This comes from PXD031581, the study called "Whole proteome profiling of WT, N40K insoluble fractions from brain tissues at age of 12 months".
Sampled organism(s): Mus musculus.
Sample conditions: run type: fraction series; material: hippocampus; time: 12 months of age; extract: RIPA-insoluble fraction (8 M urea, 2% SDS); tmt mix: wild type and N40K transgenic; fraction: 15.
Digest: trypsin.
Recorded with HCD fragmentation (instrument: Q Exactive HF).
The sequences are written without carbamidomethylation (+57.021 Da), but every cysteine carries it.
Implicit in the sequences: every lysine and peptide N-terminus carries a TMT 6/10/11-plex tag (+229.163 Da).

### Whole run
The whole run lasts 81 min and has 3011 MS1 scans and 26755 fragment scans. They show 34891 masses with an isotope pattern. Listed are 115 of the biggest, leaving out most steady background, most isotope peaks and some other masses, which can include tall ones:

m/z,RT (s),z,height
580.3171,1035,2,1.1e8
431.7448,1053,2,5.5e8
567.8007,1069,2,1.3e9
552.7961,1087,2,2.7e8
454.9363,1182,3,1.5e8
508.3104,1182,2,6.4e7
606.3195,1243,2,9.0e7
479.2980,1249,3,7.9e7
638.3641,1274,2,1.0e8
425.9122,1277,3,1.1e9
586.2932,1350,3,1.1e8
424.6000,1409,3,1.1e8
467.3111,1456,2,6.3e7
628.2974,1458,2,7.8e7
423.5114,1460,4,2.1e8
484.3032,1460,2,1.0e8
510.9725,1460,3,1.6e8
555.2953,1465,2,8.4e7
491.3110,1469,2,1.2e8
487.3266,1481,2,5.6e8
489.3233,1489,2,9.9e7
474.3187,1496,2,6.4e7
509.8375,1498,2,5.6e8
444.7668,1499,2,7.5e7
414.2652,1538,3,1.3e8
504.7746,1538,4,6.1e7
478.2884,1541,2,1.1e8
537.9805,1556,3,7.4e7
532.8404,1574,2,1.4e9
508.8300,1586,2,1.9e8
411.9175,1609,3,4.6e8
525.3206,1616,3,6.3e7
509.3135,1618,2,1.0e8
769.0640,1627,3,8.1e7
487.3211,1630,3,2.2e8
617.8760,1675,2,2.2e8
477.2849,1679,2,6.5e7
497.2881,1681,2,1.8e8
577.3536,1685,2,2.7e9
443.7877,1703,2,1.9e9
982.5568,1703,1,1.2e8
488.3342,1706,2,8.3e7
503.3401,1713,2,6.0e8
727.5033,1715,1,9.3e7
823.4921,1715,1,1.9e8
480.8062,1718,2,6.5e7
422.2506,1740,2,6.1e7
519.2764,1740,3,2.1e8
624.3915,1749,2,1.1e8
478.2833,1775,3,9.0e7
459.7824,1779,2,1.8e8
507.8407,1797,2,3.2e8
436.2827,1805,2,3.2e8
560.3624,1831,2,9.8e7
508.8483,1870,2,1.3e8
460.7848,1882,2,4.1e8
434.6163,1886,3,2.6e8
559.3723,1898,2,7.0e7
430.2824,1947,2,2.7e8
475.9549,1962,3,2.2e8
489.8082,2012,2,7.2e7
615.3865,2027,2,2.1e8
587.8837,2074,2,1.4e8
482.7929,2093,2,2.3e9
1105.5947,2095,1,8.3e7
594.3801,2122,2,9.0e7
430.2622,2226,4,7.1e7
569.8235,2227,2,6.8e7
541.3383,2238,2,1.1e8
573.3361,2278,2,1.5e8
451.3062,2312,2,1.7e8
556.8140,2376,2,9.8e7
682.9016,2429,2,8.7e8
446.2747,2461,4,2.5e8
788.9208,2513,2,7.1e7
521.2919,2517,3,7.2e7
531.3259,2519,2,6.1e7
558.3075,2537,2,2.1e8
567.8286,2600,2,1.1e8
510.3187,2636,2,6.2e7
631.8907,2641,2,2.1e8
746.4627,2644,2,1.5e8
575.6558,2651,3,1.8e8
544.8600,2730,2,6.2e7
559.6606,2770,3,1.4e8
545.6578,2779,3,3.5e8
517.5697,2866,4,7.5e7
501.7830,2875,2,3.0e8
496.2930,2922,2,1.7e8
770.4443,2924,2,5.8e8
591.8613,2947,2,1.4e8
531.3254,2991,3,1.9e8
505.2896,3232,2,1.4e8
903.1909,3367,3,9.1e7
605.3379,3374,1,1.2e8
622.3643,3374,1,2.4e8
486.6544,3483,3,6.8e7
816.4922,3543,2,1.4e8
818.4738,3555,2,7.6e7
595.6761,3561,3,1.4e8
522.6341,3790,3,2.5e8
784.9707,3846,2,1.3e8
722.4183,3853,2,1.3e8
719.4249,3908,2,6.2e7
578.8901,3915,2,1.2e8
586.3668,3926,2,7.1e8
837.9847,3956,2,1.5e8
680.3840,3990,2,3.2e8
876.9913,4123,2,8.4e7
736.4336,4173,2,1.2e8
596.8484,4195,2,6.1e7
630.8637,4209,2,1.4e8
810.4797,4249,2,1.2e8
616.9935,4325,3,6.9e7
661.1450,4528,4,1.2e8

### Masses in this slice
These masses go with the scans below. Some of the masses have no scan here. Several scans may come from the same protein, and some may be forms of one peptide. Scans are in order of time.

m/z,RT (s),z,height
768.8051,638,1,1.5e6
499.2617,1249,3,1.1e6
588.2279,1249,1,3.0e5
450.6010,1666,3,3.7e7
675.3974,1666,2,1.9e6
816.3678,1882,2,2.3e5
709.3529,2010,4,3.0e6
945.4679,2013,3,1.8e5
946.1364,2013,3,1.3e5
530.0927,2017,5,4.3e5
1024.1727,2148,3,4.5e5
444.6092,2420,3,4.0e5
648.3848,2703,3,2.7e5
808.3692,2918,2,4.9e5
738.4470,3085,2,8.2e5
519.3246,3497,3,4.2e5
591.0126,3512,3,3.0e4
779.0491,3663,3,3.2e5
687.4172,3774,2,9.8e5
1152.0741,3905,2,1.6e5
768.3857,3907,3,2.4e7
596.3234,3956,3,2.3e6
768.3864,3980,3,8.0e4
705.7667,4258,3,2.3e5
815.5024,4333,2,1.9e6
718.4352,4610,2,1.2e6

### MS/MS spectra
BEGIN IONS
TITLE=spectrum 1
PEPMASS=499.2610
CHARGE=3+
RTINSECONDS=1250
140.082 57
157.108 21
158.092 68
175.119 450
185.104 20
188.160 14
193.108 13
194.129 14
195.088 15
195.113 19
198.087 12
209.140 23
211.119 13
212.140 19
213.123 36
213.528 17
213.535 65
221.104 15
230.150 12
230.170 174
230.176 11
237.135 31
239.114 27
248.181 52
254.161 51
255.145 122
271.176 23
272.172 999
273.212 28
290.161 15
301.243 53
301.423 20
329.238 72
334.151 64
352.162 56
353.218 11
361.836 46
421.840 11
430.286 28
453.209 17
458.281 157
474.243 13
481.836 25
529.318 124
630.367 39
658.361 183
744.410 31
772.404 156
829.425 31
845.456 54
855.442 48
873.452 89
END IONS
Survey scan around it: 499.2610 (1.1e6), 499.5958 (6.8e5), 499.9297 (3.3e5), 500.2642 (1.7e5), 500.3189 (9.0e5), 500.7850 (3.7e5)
First choice: VEAENTHVDPR
Reliability: 0.99
Assigned peaks: y1 +R 175.119; y2 +P 272.172; b1 +V 329.238; b2 +E 458.281; b3 +A 529.318; b4 +E 658.361; b5 +N 772.404; b6 +T 873.452; y1-18 157.108; y1-17 158.092; y2-18 254.161; y2-17 255.145; b6-18 855.442; a1 301.243; a2 430.286; a4 630.367; a5 744.410; a6 845.456; internal-HV-28 209.140; internal-TH-28 211.119; internal-TH-18 221.104; internal-HV 237.135; internal-TH 239.114; internal-HVD 352.162; internal-THVD 453.209; whole tag 230.170

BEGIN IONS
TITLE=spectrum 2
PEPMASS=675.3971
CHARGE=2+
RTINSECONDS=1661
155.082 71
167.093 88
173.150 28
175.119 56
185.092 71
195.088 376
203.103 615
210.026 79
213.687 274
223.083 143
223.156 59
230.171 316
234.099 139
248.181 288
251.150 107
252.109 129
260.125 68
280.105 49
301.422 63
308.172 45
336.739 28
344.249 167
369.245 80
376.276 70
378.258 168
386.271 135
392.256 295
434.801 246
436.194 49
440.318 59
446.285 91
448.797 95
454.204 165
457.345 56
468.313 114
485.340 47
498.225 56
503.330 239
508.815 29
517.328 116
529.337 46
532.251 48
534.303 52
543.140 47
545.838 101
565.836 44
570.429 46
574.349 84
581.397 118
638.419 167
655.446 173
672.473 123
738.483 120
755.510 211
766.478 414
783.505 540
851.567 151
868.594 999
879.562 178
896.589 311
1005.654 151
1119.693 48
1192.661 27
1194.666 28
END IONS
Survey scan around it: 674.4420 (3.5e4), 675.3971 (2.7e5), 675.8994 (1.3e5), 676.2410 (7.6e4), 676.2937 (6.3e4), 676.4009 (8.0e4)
First choice: RVLGQLHGGPS
Reliability: 0.99
Assigned peaks: y2 +PS 203.103; y3 +G 260.125; y5 +HG 454.204; b1 +R 386.271; b2 +V 485.340; b4 +LG 655.446; b5 +Q 783.505; b5^2 392.256; b6 +L 896.589; b6^2 448.797; b7^2 +H 517.328; b8^2 +G 545.838; b9^2 +G 574.349; y2-18 185.092; y5-18 436.194; b2-17 468.313; b3-17 581.397; b4-17 638.419; b5-17 766.478; b6-17 879.562; b7-17^2 508.815; b9-17^2 565.836; a2 457.345; a3 570.429; a5 755.510; a6 868.594; internal-GP 155.082; internal-HG-28 167.093; internal-HG 195.088; internal-LH-28 223.156; internal-LH 251.150; internal-HGG 252.109; internal-LHG 308.172; whole tag 230.171

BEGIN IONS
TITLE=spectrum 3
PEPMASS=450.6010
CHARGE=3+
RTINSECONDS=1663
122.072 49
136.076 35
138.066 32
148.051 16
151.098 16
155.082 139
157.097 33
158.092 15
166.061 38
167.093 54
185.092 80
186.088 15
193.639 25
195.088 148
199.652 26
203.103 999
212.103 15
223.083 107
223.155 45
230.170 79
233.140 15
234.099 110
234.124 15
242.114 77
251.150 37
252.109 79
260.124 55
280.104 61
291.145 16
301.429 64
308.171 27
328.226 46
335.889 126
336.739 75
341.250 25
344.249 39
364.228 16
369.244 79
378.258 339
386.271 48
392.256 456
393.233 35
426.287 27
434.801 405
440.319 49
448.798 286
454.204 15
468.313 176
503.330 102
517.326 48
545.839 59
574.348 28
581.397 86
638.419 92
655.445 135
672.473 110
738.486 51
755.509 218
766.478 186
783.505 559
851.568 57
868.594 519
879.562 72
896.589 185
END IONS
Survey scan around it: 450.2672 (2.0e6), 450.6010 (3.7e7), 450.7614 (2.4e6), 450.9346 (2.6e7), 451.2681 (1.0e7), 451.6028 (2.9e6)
The same neutral mass as scan 2, in a different charge state and at about the same time. Shared peaks include scan 2's b6, b6^2, b7^2, b8^2, b9^2, y2, y3 and y5.
First choice: RVLGQLHGGPS
Reliability: 0.99
Assigned peaks: y2 +PS 203.103; y3 +G 260.124; y5 +HG 454.204; b1 +R 386.271; b1^2 193.639; b4 +VLG 655.445; b4^2 328.226; b5 +Q 783.505; b5^2 392.256; b6 +L 896.589; b6^2 448.798; b7^2 +H 517.326; b8^2 +G 545.839; b9^2 +G 574.348; y2-18 185.092; y3-18 242.114; b2-17 468.313; b3-17 581.397; b4-17 638.419; b5-17 766.478; b6-17 879.562; a5 755.509; a6 868.594; internal-GP 155.082; internal-GQ-28 158.092; internal-HG-28 167.093; internal-GQ 186.088; internal-HG 195.088; internal-GGP 212.103; internal-LH-28 223.155; internal-LH 251.150; internal-HGG 252.109; internal-LHG 308.171; whole tag 230.170

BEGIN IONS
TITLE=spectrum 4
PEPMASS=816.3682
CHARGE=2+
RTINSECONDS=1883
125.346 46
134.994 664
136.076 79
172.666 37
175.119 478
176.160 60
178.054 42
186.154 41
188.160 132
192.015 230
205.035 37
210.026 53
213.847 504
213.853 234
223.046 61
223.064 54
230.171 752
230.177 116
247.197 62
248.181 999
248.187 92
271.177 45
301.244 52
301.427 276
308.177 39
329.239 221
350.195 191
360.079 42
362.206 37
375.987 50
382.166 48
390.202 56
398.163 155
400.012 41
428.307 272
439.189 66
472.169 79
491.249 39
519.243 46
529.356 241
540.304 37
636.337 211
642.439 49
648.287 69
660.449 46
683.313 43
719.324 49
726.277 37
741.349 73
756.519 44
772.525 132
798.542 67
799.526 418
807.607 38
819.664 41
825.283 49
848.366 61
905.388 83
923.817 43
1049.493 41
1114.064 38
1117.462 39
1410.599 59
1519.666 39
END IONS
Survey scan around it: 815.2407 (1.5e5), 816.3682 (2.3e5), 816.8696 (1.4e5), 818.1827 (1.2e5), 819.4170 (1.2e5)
First choice: CEEAEGM[+15.9949]EYLR
Reliability: 0.90
Assigned peaks: y1 +R 175.119; b1 +C 390.202; b2 +E 519.243; b3 +E 648.287; b4 +A 719.324; b5 +E 848.366; b6 +G 905.388; y2-17 271.177; y9-64 1049.493; b8-64 1117.462; a1 362.206; a2 491.249; Imm-Y 136.076; whole tag 230.171

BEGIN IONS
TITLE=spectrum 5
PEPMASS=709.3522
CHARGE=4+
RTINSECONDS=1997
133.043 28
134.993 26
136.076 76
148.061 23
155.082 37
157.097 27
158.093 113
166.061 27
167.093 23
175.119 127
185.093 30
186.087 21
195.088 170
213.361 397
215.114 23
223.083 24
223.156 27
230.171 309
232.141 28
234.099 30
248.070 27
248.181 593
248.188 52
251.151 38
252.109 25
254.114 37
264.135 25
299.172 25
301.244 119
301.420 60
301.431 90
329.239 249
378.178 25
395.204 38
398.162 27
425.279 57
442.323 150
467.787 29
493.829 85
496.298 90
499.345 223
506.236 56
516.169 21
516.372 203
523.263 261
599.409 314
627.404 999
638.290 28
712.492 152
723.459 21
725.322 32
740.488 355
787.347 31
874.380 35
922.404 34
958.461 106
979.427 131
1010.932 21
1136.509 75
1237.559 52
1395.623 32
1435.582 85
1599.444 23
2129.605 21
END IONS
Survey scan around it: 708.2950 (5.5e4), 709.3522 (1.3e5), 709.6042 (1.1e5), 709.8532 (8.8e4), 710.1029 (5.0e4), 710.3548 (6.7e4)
First choice: VLGQLHGGPSSCSATGTNRSDQYGR
Reliability: 0.99
Assigned peaks: y1 +R 175.119; y2 +G 232.141; y3 +Y 395.204; y4 +Q 523.263; y5 +D 638.290; y6 +S 725.322; y17^2 922.404; y19^2 +GG 979.427; b1 +V 329.239; b2 +L 442.323; b3 +G 499.345; b4 +Q 627.404; b5 +L 740.488; b7^2 +HG 467.787; b8^2 +G 496.298; y1-17 158.093; y2-17 215.114; y3-17 378.178; y4-17 506.236; y10-17 1136.509; y11-17 1237.559; y13-17 1395.623; b5-17 723.459; a1 301.244; a4 599.409; a5 712.492; internal-GP 155.082; internal-PS-28 157.097; internal-HG-28 167.093; internal-PS 185.093; internal-GQ 186.087; internal-HG 195.088; internal-LH-28 223.156; internal-SC 248.070; internal-LH 251.151; internal-HGG 252.109; internal-LGQ 299.172; Imm-C(cam) 133.043; Imm-Y 136.076; whole tag 230.171

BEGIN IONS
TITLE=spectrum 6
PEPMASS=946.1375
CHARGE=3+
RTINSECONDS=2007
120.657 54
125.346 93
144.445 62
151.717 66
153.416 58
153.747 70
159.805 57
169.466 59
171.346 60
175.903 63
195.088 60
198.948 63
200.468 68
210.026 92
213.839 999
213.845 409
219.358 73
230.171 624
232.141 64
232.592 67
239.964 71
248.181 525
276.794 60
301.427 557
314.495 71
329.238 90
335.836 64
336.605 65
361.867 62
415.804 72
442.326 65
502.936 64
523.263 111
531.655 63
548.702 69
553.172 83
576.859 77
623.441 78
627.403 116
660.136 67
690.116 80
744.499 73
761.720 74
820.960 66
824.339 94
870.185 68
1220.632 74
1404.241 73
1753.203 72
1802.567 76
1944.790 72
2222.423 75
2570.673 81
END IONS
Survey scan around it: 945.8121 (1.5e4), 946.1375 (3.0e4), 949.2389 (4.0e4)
First choice: VLGQLHGGPSSCSATGTNRSDQYGR at M+2
Reliability: 0.60
Assigned peaks: y2 +GR 232.141; y4 +QY 523.263; b1 +V 329.238; b2 +L 442.326; b4 +GQ 627.403; whole tag 230.171

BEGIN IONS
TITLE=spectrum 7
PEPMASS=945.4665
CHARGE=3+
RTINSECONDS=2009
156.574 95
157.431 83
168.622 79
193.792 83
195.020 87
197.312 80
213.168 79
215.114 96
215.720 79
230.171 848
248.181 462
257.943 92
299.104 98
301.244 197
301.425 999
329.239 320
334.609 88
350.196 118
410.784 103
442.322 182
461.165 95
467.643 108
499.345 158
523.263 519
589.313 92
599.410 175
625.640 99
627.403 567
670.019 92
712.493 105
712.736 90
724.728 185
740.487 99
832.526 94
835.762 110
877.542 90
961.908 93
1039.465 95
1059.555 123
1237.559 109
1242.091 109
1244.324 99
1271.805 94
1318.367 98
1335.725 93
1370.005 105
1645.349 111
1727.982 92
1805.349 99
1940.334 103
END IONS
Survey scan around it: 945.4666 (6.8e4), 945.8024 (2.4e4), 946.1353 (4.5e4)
The same neutral mass as scan 5, at another charge and at about the same time. Shared peaks include scan 5's b1, b2, b3, b4, b5 and y4.
First choice: VLGQLHGGPSSCSATGTNRSDQYGR
Reliability: 0.90
Assigned peaks: y4 523.263; b1 +V 329.239; b2 +L 442.322; b3 +G 499.345; b4 +Q 627.403; b5 +L 740.487; b6 +H 877.542; y2-17 215.114; y11-17 1237.559; a1 301.244; a4 599.410; a5 712.493; whole tag 230.171

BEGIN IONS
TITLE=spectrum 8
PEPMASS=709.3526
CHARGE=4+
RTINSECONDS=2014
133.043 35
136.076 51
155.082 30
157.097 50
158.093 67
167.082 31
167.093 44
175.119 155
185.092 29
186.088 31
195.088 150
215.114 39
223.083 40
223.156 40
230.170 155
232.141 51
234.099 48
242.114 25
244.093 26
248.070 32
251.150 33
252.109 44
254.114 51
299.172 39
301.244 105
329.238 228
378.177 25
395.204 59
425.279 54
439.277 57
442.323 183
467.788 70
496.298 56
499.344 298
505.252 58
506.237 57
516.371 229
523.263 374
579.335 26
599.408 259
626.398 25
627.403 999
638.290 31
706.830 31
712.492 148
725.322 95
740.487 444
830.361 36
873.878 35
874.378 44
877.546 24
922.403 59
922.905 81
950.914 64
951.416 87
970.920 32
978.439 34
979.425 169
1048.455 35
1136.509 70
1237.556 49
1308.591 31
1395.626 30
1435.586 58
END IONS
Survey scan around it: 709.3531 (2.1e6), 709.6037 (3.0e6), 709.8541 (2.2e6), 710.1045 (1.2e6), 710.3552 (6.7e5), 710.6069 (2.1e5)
The same precursor as scan 5 and at about the same time. Recurring here: that scan's y1, y2, y3, y4, y5, y6, y17^2 and y19^2.
First choice: VLGQLHGGPSSCSATGTNRSDQYGR
Reliability: 0.99
Assigned peaks: y1 +R 175.119; y2 +G 232.141; y3 +Y 395.204; y4 +Q 523.263; y5 +D 638.290; y6 +S 725.322; y13^2 706.830; y15^2 +SC 830.361; y16^2 +S 873.878; y17^2 +P 922.403; y18^2 +G 950.914; y19^2 +G 979.425; b1 +V 329.238; b2 +L 442.323; b3 +G 499.344; b4 +Q 627.403; b5 +L 740.487; b6 +H 877.546; b6^2 439.277; b7^2 +G 467.788; b8^2 +G 496.298; y1-17 158.093; y2-17 215.114; y3-17 378.177; y4-18 505.252; y4-17 506.237; y8-17 978.439; y10-17 1136.509; y11-17 1237.556; y12-17 1308.591; y13-17 1395.626; y19-17^2 970.920; b10-18^2 579.335; a1 301.244; a4 599.408; a5 712.492; internal-GP 155.082; internal-PS-28 157.097; internal-PS-18 167.082; internal-HG-28 167.093; internal-PS 185.092; internal-GQ 186.088; internal-HG 195.088; internal-LH-28 223.156; internal-GPS 242.114; internal-DQ 244.093; internal-SC 248.070; internal-LH 251.150; internal-HGG 252.109; internal-LGQ 299.172; Imm-C(cam) 133.043; Imm-Y 136.076; whole tag 230.170; y16^2 iso1 874.378; y17^2 iso1 922.905; y18^2 iso1 951.416

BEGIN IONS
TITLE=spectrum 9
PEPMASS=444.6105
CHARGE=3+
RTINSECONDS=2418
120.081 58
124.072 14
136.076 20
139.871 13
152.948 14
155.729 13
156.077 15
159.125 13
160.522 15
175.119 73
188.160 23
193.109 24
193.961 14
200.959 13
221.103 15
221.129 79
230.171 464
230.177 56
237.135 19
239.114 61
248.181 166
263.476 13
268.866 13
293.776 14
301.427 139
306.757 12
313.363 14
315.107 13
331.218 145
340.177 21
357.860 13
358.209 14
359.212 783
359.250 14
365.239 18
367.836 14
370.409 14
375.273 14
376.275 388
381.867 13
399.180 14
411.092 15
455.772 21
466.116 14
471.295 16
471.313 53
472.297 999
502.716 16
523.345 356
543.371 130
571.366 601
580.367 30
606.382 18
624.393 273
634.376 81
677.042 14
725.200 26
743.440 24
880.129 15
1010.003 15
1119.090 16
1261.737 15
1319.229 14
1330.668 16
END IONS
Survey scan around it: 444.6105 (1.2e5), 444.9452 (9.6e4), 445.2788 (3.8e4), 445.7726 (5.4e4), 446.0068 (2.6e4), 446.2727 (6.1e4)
First choice: EIVHTFK
Reliability: 0.85
Assigned peaks: y1 +K 376.275; y2 +F 523.345; y3 +T 624.393; b1 +E 359.212; b2 +I 472.297; b3 +V 571.366; y1-17 359.250; y3-18 606.382; y4-18 743.440; a1 331.218; a3 543.371; internal-HT-18 221.103; internal-VH 237.135; internal-HT 239.114; Imm-F 120.081; whole tag 230.171

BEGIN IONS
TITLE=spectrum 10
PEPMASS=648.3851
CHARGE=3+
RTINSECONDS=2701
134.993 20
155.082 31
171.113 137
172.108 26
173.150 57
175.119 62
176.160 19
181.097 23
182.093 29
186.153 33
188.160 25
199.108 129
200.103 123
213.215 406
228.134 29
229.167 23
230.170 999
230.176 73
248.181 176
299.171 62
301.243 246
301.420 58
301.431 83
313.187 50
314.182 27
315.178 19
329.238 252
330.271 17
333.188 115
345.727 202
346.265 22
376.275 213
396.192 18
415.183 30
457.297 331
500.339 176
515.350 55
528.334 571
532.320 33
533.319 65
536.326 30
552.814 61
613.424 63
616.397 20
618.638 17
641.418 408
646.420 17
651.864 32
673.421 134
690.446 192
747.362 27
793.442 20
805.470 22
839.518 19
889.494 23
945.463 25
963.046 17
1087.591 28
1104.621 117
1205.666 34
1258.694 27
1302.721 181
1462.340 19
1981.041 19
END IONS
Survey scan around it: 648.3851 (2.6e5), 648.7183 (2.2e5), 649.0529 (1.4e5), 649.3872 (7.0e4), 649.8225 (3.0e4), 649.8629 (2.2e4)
First choice: VQALPTPTTN[+0.9840]GTRK
Reliability: 0.99
Assigned peaks: y1 +K 376.275; y4 +GTR 690.446; y4^2 345.727; y5 +N[+0.9840] 805.470; y8 +PTT 1104.621; y8^2 552.814; y9 +T 1205.666; y10 +P 1302.721; y10^2 651.864; b1 +V 329.238; b2 +Q 457.297; b3 +A 528.334; b4 +L 641.418; b6 +PT 839.518; y2-17 515.350; y3-17 616.397; y4-17 673.421; y6-17 889.494; y8-17 1087.591; a1 301.243; a3 500.339; a4 613.424; internal-PT-28 171.113; internal-QA-28 172.108; internal-PT-18 181.097; internal-PT 199.108; internal-QA 200.103; internal-QAL 313.187; internal-GTR 315.178; internal-PTTN[+0.9840] 415.183; whole tag 230.170

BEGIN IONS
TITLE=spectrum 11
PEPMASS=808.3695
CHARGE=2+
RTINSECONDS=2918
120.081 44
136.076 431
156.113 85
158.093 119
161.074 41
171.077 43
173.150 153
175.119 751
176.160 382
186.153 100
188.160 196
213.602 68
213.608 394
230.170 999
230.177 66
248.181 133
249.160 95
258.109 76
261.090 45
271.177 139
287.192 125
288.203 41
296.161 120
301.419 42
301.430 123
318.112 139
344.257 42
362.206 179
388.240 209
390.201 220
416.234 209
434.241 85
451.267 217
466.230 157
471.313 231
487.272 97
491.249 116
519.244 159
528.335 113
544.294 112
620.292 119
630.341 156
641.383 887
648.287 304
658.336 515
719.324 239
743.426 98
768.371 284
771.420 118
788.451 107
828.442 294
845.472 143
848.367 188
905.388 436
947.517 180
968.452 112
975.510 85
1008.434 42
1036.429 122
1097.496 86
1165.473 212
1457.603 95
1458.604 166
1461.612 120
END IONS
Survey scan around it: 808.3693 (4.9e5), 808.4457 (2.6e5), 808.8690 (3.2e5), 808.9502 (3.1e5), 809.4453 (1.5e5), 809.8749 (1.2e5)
Against scan 4, the neutral mass is about 16.00 Da lighter. The peaks in common include scan 4's b1, b2, b3, b4, b5, b6 and y1.
First choice: CEEAEGMEYLR
Reliability: 0.99
Assigned peaks: y1 +R 175.119; y2 +L 288.203; y3 +Y 451.267; y6 +GME 768.371; y8 +AE 968.452; y9 +E 1097.496; b1 +C 390.201; b2 +E 519.244; b3 +E 648.287; b4 +A 719.324; b5 +E 848.367; b6 +G 905.388; b7 +M 1036.429; b8 +E 1165.473; y1-17 158.093; y2-17 271.177; y3-17 434.241; a1 362.206; a2 491.249; a3 620.292; a7 1008.434; internal-AEG 258.109; internal-EGM 318.112; Imm-Y 136.076; whole tag 230.170

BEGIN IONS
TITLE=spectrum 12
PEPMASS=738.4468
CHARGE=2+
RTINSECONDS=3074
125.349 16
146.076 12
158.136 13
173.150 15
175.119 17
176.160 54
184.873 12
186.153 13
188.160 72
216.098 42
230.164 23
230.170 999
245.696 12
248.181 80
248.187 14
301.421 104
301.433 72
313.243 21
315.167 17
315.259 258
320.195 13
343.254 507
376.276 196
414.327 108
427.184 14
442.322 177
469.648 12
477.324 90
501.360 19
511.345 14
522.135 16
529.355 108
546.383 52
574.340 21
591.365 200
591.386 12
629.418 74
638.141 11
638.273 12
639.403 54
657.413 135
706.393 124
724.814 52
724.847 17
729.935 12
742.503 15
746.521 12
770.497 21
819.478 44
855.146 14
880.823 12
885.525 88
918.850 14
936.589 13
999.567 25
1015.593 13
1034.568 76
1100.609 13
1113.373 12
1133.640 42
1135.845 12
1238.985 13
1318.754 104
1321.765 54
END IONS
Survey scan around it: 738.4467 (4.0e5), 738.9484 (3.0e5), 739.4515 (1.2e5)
First choice: LVSQIDNTK
Reliability: 0.99
Assigned peaks: y1 +K 376.276; y2 +T 477.324; y3 +N 591.365; y4 +D 706.393; y5 +I 819.478; y7 +SQ 1034.568; y8 +V 1133.640; b1 +L 343.254; b2 +V 442.322; b3 +S 529.355; b4 +Q 657.413; b5 +I 770.497; b6 +D 885.525; b7 +N 999.567; b8 +T 1100.609; y3-17 574.340; b3-18 511.345; b4-18 639.403; a1 315.259; a2 414.327; a3 501.360; a4 629.418; a5 742.503; p-17^2 729.935; internal-SQ 216.098; internal-VSQ 315.167; whole tag 230.170

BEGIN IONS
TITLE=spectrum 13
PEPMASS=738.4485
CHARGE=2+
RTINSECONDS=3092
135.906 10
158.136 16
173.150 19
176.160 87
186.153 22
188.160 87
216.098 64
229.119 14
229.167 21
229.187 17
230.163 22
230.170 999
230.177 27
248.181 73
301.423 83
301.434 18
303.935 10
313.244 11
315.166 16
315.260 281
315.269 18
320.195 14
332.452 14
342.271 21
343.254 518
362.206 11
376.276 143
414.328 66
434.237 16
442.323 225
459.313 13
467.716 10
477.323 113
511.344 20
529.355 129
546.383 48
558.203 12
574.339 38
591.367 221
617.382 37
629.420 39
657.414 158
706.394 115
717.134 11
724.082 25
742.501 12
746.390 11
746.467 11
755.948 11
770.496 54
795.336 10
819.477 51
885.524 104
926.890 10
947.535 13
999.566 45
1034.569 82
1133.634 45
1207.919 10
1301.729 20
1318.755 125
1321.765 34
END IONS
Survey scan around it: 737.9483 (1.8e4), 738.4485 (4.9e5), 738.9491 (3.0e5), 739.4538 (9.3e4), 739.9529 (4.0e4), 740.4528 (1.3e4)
Same precursor as scan 12 and at about the same time. Recurring here: that scan's b7, y1, y2, y3, y4, y5, y7 and y8.
First choice: LVSQIDNTK
Reliability: 0.99
Assigned peaks: y1 +K 376.276; y2 +T 477.323; y3 +N 591.367; y4 +D 706.394; y5 +I 819.477; y6 +Q 947.535; y7 +S 1034.569; y8 +V 1133.634; b1 +L 343.254; b2 +V 442.323; b3 +S 529.355; b4 +Q 657.414; b5 +I 770.496; b6 +D 885.524; b7 +N 999.566; y2-18 459.313; y3-17 574.339; b3-18 511.344; a1 315.260; a2 414.328; a4 629.420; a5 742.501; internal-SQ 216.098; internal-ID 229.119; internal-VSQ 315.166; whole tag 230.170

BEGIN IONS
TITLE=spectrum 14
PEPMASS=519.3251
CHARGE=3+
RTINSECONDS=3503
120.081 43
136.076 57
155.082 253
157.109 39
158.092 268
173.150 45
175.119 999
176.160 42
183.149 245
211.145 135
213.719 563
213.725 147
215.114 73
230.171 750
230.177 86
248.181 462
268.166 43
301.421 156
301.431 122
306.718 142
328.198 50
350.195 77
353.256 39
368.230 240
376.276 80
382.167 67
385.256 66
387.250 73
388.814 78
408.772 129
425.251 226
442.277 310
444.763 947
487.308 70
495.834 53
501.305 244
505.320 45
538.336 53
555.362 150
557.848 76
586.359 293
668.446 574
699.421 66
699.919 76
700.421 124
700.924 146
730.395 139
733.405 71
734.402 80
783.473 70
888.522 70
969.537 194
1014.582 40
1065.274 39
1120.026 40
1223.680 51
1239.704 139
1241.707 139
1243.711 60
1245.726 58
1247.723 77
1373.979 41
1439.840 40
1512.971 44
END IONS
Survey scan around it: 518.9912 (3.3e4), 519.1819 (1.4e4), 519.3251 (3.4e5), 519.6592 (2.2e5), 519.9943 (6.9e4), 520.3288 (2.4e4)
First choice: KGEDILGPLR
Reliability: 0.99
Assigned peaks: y1 +R 175.119; y3 +PL 385.256; y4 +G 442.277; y5 +L 555.362; y6 +I 668.446; y7 +D 783.473; y9 +GE 969.537; b3^2 +KGE 387.250; b4 +D 888.522; b4^2 444.763; b5^2 +I 501.305; b6^2 +L 557.848; b7^2 +G 586.359; y1-18 157.109; y1-17 158.092; y3-17 368.230; y4-17 425.251; y5-17 538.336; internal-GP 155.082; internal-PL-28 183.149; internal-PL 211.145; internal-LGP 268.166; whole tag 230.171

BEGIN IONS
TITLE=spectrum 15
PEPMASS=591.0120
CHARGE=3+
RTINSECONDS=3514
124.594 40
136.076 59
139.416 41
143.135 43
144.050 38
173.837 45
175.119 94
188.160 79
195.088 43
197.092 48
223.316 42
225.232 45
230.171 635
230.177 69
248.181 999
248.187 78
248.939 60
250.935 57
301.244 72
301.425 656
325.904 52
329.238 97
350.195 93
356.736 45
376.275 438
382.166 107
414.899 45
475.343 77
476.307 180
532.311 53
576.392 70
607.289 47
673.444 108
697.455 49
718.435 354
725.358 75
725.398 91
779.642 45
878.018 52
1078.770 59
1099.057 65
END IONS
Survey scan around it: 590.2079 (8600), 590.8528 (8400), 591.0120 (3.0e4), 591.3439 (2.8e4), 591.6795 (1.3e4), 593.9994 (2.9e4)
First choice: VFLEHGADPTVK
Reliability: 0.95
Assigned peaks: y1 +K 376.275; y2 +V 475.343; y3 +T 576.392; y4 +P 673.444; b1 +V 329.238; b2 +F 476.307; b4 +LE 718.435; a1 301.244; whole tag 230.171

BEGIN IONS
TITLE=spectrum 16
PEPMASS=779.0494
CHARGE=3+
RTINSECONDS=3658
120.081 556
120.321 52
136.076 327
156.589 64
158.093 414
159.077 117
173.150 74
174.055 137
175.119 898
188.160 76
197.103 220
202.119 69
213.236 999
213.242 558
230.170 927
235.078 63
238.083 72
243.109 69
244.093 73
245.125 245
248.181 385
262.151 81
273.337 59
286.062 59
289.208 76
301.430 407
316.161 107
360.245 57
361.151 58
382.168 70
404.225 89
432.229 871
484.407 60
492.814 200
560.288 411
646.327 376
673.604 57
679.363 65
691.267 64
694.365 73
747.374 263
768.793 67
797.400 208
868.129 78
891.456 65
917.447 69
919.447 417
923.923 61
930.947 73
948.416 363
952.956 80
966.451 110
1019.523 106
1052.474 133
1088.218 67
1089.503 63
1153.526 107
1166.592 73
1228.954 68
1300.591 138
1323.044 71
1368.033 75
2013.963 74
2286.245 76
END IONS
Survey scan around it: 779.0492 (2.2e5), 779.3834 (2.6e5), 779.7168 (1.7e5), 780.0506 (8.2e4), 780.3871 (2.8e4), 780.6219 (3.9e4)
First choice: SDQYGRVFTSW[+31.9898]TGGGAAASR
Reliability: 0.90
Assigned peaks: y1 +R 175.119; y2 +S 262.151; y4 +AA 404.225; y8 646.327; y9 +T 747.374; y11 +SW[+31.9898] 1052.474; y12 +T 1153.526; y13 +F 1300.591; b2 +SD 432.229; b3 +Q 560.288; b15^2 930.947; b16^2 +A 966.451; y1-17 158.093; y2-17 245.125; y3-17 316.161; y10-17 948.416; b6-17 919.447; a1 289.208; internal-TG 159.077; internal-GGGA 243.109; internal-DQ 244.093; Imm-F 120.081; Imm-Y 136.076; whole tag 230.170

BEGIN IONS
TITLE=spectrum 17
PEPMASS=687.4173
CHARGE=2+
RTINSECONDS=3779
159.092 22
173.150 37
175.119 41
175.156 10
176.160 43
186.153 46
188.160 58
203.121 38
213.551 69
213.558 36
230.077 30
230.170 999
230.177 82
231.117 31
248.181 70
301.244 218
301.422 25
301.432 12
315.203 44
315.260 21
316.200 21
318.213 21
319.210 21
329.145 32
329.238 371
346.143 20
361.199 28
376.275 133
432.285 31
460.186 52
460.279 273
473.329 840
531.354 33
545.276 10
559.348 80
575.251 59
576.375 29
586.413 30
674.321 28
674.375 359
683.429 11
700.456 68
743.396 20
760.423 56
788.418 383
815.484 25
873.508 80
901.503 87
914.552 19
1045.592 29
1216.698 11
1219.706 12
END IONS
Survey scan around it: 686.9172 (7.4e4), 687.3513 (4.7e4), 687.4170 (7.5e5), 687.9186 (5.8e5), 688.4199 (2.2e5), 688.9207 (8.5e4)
First choice: VMVDNIPK
Reliability: 0.99
Assigned peaks: y1 +K 376.275; y2 +P 473.329; y3 +I 586.413; y4 +N 700.456; y5 +D 815.484; y6 +V 914.552; y7 +M 1045.592; b1 +V 329.238; b2 +M 460.279; b3 +V 559.348; b4 +D 674.375; b5 +N 788.418; b6 +I 901.503; y4-17 683.429; a1 301.244; a2 432.285; a3 531.354; a5 760.423; a6 873.508; internal-MV-28 203.121; internal-DN 230.077; internal-MV 231.117; internal-VDN 329.145; internal-MVD 346.143; internal-MVDN 460.186; whole tag 230.170

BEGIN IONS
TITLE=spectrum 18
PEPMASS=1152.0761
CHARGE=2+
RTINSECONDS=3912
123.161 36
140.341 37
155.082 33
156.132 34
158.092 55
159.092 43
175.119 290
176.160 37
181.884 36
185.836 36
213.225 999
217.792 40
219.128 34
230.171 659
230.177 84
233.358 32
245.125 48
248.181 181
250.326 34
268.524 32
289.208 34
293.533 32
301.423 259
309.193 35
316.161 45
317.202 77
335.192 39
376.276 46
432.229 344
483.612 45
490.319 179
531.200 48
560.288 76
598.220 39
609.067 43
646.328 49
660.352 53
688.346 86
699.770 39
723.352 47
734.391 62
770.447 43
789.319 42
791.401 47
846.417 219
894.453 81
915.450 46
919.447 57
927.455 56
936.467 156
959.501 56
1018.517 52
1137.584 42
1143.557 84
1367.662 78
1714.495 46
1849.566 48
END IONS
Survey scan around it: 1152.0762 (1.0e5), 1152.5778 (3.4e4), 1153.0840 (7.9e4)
Relative to scan 16, this peptide measures about 31.99 Da lighter. Shared peaks include scan 16's b2, b3, y1 and y8.
First choice: SDQYGRVFTSWTGGGAAASR
Reliability: 0.90
Assigned peaks: y1 +R 175.119; y8 646.328; y14 1367.662; b1 +S 317.202; b2 +D 432.229; b3 +Q 560.288; b4 +Y 723.352; b6 +GR 936.467; y1-17 158.092; y2-17 245.125; y3-17 316.161; y10-18 915.450; y18-18^2 927.455; b6-17 919.447; b7-17 1018.517; a1 289.208; p-17^2 1143.557; Imm-W 159.092; whole tag 230.171

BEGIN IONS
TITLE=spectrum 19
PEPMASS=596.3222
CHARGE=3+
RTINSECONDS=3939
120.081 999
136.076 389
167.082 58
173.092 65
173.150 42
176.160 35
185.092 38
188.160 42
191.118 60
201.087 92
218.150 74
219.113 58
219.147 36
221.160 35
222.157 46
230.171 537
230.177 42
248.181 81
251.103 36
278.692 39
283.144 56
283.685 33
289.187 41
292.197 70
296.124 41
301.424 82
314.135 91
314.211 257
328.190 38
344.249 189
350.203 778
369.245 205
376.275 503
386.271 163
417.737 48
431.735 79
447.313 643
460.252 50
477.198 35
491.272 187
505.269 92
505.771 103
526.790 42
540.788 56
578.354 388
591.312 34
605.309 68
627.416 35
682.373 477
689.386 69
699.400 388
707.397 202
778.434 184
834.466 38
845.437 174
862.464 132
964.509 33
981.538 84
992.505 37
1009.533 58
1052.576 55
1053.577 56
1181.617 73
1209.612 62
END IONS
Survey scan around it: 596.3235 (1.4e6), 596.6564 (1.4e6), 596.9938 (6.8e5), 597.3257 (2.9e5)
First choice: RPTDYFAEMAK
Reliability: 0.99
Assigned peaks: y1 +K 376.275; y2 +A 447.313; y3 +M 578.354; y4 +E 707.397; y5 +A 778.434; b1 +R 386.271; b4 +PTD 699.400; b4^2 350.203; b5 +Y 862.464; b5^2 431.735; b6 +F 1009.533; b6^2 505.269; b7^2 +A 540.788; b8 +E 1209.612; b8^2 605.309; y4-18 689.386; b3-18^2 283.685; b4-17 682.373; b5-17 845.437; b6-17 992.505; a5 834.466; a6 981.538; a8 1181.617; internal-AE-28 173.092; internal-FA-28 191.118; internal-AE 201.087; internal-FA 219.113; internal-PTD-18 296.124; internal-PTD 314.135; internal-PTDY 477.198; Imm-F 120.081; Imm-Y 136.076; whole tag 230.171; b6^2 iso1 505.771

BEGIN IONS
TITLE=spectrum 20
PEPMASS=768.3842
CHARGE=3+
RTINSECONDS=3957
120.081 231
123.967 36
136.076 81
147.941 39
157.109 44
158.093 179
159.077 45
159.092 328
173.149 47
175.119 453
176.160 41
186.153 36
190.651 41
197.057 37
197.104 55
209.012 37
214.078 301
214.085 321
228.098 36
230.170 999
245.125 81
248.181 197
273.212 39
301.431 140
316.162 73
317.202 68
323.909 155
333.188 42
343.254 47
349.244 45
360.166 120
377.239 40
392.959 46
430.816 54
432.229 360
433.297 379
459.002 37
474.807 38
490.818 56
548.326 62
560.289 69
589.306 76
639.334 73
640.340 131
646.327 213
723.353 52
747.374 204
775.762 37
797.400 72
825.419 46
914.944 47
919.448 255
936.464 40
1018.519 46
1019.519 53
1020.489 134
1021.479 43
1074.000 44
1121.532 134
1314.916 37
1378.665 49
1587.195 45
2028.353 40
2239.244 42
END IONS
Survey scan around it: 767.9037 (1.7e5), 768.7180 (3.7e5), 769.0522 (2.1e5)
Same neutral mass as scan 18, at another charge. Recurring here: that scan's b1, b2, b3, b4, y1 and y8.
First choice: SDQYGRVFTSWTGGGAAASR
Reliability: 0.99
Assigned peaks: y1 +R 175.119; y3 +AS 333.188; y7 589.306; y8 +G 646.327; y9 +T 747.374; y11 +SW 1020.489; y12 +T 1121.532; b1 +S 317.202; b2 +D 432.229; b3 +Q 560.289; b4 +Y 723.353; b15^2 914.944; y1-18 157.109; y1-17 158.093; y2-17 245.125; y3-17 316.162; b6-17 919.448; b7-17 1018.519; internal-TG 159.077; Imm-F 120.081; Imm-Y 136.076; Imm-W 159.092; whole tag 230.170; b7-17 iso1 1019.519

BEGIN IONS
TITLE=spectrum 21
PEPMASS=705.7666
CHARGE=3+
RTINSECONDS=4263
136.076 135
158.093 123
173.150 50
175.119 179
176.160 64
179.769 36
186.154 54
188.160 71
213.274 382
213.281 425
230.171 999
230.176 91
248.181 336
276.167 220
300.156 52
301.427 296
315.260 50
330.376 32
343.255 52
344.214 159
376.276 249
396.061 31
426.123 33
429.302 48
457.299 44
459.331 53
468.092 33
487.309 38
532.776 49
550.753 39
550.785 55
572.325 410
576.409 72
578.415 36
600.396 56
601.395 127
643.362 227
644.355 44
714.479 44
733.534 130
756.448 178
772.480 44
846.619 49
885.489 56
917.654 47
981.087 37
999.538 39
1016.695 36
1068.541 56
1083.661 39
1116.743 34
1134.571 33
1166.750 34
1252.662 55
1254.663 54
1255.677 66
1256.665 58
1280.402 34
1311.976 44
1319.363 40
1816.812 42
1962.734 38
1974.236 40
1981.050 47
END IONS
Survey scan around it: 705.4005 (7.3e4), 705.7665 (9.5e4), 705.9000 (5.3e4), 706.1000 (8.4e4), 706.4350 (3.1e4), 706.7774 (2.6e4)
First choice: NLDALENAQAIKK
Reliability: 0.99
Assigned peaks: y1 +K 376.276; y2 +K 733.534; y3 +I 846.619; y4 +A 917.654; y4^2 459.331; y6 +AQ 1116.743; y10^2 772.480; b1 +N 344.214; b2 +L 457.299; b3 +D 572.325; b4 +A 643.362; b5 +L 756.448; b6 +E 885.489; b7 +N 999.538; a2 429.302; internal-LDA 300.156; whole tag 230.171

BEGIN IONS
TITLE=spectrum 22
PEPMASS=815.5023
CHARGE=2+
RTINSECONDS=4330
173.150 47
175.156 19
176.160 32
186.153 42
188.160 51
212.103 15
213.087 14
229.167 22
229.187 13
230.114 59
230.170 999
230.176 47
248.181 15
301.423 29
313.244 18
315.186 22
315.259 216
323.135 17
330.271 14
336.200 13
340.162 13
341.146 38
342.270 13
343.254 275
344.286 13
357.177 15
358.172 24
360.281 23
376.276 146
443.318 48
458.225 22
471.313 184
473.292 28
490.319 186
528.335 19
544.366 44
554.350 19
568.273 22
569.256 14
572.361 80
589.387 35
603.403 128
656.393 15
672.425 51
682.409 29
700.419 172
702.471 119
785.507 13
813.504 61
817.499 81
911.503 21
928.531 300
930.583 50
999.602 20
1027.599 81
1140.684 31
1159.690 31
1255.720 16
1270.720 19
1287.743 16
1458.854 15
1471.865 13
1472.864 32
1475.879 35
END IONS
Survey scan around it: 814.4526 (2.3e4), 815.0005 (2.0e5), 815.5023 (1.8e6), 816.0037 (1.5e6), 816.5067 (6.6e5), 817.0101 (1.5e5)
First choice: IQTQIDVINK
Reliability: 0.99
Assigned peaks: y1 +K 376.276; y2 +N 490.319; y3 +I 603.403; y4 +V 702.471; y5 +D 817.499; y6 +I 930.583; y8 +TQ 1159.690; y9 +Q 1287.743; b1 +I 343.254; b2 +Q 471.313; b3 +T 572.361; b4 +Q 700.419; b5 +I 813.504; b6 +D 928.531; b7 +V 1027.599; b8 +I 1140.684; y2-17 473.292; y9-17 1270.720; b3-18 554.350; b4-18 682.409; b6-17 911.503; a1 315.259; a2 443.318; a3 544.366; a4 672.425; a5 785.507; a7 999.602; internal-QT-18 212.103; internal-QT 230.114; internal-QTQ-18 340.162; internal-QID 357.177; internal-QTQ 358.172; internal-TQID 458.225; whole tag 230.170

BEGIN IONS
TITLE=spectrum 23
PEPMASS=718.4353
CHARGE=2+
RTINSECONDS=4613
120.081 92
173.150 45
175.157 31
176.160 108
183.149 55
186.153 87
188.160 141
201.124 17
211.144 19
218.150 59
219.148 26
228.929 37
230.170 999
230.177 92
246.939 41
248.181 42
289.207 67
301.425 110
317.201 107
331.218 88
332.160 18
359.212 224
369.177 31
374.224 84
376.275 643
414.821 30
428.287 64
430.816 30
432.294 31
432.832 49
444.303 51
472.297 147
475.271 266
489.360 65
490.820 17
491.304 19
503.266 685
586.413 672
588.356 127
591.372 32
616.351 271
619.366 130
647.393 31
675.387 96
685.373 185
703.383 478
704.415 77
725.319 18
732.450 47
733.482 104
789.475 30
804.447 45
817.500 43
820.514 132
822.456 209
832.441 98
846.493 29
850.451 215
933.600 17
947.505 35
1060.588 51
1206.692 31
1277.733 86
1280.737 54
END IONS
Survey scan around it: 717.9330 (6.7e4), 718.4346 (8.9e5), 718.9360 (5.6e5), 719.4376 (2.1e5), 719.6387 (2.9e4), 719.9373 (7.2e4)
First choice: SGEISFPIK
Reliability: 0.99
Assigned peaks: y1 +K 376.275; y2 +I 489.360; y3 +P 586.413; y4 +F 733.482; y5 +S 820.514; y6 +I 933.600; b1 +S 317.201; b2 +G 374.224; b3 +E 503.266; b4 +I 616.351; b5 +S 703.383; b6 +F 850.451; b7 +P 947.505; b8 +I 1060.588; b5-18 685.373; b6-18 832.441; a1 289.207; a3 475.271; a4 588.356; a5 675.387; a6 822.456; internal-PI-28 183.149; internal-IS 201.124; internal-PI 211.144; internal-SFP 332.160; Imm-F 120.081; whole tag 230.170

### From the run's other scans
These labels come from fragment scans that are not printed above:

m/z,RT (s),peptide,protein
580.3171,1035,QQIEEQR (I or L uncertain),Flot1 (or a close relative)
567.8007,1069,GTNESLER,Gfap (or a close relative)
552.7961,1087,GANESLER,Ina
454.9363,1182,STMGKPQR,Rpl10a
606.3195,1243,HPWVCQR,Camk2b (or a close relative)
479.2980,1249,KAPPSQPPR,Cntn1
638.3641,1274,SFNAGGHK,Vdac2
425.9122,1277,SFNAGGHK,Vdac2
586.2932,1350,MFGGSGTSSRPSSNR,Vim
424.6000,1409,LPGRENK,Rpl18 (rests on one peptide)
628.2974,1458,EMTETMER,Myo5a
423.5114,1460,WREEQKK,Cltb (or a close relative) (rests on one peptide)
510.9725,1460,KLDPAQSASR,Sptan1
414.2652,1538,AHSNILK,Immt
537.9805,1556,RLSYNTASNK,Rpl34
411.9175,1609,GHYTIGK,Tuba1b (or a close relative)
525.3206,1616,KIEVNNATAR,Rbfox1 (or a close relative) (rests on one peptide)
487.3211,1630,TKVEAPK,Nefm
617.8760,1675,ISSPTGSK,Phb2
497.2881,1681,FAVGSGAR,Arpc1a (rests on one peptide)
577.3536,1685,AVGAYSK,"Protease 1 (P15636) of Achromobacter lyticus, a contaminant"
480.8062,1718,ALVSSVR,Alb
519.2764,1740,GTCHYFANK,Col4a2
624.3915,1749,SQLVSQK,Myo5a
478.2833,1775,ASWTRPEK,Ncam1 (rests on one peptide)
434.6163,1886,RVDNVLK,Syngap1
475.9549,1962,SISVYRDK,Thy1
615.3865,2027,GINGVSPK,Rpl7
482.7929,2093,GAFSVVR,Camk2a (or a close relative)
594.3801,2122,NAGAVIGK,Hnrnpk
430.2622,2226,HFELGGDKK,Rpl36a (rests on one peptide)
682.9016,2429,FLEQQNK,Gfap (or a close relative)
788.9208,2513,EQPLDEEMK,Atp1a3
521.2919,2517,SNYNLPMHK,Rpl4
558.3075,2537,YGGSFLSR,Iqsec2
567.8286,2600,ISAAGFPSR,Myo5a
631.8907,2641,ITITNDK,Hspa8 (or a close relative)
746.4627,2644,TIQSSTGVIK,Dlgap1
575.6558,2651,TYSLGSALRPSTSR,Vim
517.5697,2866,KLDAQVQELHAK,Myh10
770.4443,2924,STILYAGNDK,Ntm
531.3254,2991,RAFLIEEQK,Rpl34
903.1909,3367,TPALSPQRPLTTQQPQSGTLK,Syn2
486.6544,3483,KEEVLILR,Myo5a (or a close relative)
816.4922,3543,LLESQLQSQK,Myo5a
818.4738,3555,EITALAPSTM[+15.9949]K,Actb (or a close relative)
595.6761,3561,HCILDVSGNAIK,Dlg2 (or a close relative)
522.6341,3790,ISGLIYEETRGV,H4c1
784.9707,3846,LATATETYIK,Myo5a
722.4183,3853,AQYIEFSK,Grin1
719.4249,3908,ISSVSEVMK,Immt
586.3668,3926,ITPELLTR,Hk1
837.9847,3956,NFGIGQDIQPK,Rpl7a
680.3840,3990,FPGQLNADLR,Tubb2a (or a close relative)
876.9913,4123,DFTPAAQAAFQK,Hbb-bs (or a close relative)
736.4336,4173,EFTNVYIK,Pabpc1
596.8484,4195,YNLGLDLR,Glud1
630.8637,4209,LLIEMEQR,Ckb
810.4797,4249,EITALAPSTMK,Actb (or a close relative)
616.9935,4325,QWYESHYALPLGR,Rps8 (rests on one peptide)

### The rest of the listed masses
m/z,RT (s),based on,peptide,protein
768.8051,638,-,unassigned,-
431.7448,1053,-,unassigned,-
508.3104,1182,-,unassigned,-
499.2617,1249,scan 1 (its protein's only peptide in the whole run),VEAENTHVDPR,Cdh10 (rests on one peptide)
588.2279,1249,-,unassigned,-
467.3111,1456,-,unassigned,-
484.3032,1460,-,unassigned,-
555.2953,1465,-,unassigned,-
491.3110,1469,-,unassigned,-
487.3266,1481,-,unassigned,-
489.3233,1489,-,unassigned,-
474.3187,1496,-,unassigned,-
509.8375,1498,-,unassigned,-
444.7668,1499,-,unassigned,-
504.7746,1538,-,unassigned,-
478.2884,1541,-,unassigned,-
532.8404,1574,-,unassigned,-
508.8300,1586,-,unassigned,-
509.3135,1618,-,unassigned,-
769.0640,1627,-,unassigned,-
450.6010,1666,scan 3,RVLGQLHGGPS,"Protease 1 (P15636) of Achromobacter lyticus, a contaminant"
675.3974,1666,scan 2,RVLGQLHGGPS,"Protease 1 (P15636) of Achromobacter lyticus, a contaminant"
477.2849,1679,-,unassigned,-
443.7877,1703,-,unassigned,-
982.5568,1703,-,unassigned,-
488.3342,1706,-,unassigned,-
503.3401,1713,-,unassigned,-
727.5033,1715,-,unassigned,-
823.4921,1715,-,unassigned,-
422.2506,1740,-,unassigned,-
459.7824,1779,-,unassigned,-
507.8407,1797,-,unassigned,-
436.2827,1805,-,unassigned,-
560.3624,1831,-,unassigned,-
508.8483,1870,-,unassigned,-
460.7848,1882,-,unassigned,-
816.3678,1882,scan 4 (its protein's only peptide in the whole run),CEEAEGM[+15.9949]EYLR,Rap1gap2 (rests on one peptide)
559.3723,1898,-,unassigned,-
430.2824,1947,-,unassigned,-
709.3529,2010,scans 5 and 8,VLGQLHGGPSSCSATGTNRSDQYGR,"Protease 1 (P15636) of Achromobacter lyticus, a contaminant"
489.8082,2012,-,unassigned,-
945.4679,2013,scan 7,VLGQLHGGPSSCSATGTNRSDQYGR,"Protease 1 (P15636) of Achromobacter lyticus, a contaminant"
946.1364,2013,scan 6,VLGQLHGGPSSCSATGTNRSDQYGR at M+2 (uncertain),"Protease 1 (P15636) of Achromobacter lyticus, a contaminant, if the peptide is right"
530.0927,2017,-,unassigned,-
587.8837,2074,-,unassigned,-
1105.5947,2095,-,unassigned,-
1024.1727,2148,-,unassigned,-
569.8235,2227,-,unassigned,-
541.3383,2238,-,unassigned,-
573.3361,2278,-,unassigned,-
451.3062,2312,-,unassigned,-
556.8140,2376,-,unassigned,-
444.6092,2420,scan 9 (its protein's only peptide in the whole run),EIVHTFK,Wdr36 (rests on one peptide)
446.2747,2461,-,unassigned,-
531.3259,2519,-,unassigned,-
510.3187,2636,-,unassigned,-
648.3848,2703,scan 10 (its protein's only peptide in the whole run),VQALPTPTTN[+0.9840]GTRK,Kif21a (rests on one peptide)
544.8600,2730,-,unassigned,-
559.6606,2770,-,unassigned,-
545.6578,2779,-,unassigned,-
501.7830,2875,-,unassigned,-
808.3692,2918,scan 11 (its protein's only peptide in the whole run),CEEAEGMEYLR,Rap1gap2 (rests on one peptide)
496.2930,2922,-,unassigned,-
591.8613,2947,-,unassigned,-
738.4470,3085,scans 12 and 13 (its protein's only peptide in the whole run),LVSQIDNTK,"Krt39 (or a close relative), a contaminant (rests on one peptide)"
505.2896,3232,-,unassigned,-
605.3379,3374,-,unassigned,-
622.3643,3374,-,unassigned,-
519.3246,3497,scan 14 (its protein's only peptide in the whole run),KGEDILGPLR,Mars1 (rests on one peptide)
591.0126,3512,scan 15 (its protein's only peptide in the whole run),VFLEHGADPTVK,Asb7 (rests on one peptide)
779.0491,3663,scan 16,SDQYGRVFTSW[+31.9898]TGGGAAASR,"Protease 1 (P15636) of Achromobacter lyticus, a contaminant"
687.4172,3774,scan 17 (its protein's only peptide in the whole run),VMVDNIPK,Exoc6b (rests on one peptide)
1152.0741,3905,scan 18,SDQYGRVFTSWTGGGAAASR,"Protease 1 (P15636) of Achromobacter lyticus, a contaminant"
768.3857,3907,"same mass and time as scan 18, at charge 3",SDQYGRVFTSWTGGGAAASR,"Protease 1 (P15636) of Achromobacter lyticus, a contaminant"
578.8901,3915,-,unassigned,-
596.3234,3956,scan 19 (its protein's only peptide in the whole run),RPTDYFAEMAK,Ebna1bp2 (rests on one peptide)
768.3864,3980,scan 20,SDQYGRVFTSWTGGGAAASR,"Protease 1 (P15636) of Achromobacter lyticus, a contaminant"
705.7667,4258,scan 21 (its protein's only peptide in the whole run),NLDALENAQAIKK,Nlrx1 (rests on one peptide)
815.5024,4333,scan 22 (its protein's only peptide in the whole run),IQTQIDVINK,Atp2b4 (rests on one peptide)
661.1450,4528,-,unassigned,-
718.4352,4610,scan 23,SGEISFPIK,Mrtfb

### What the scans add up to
- Scans 2, 3, 5, 7, 8, 16, 18 and 20: 3 peptides of Protease 1 (P15636, Achromobacter lyticus), a common contaminant. These scans cover residues 409-448 of its 653 residues. Scan 6 may belong here too.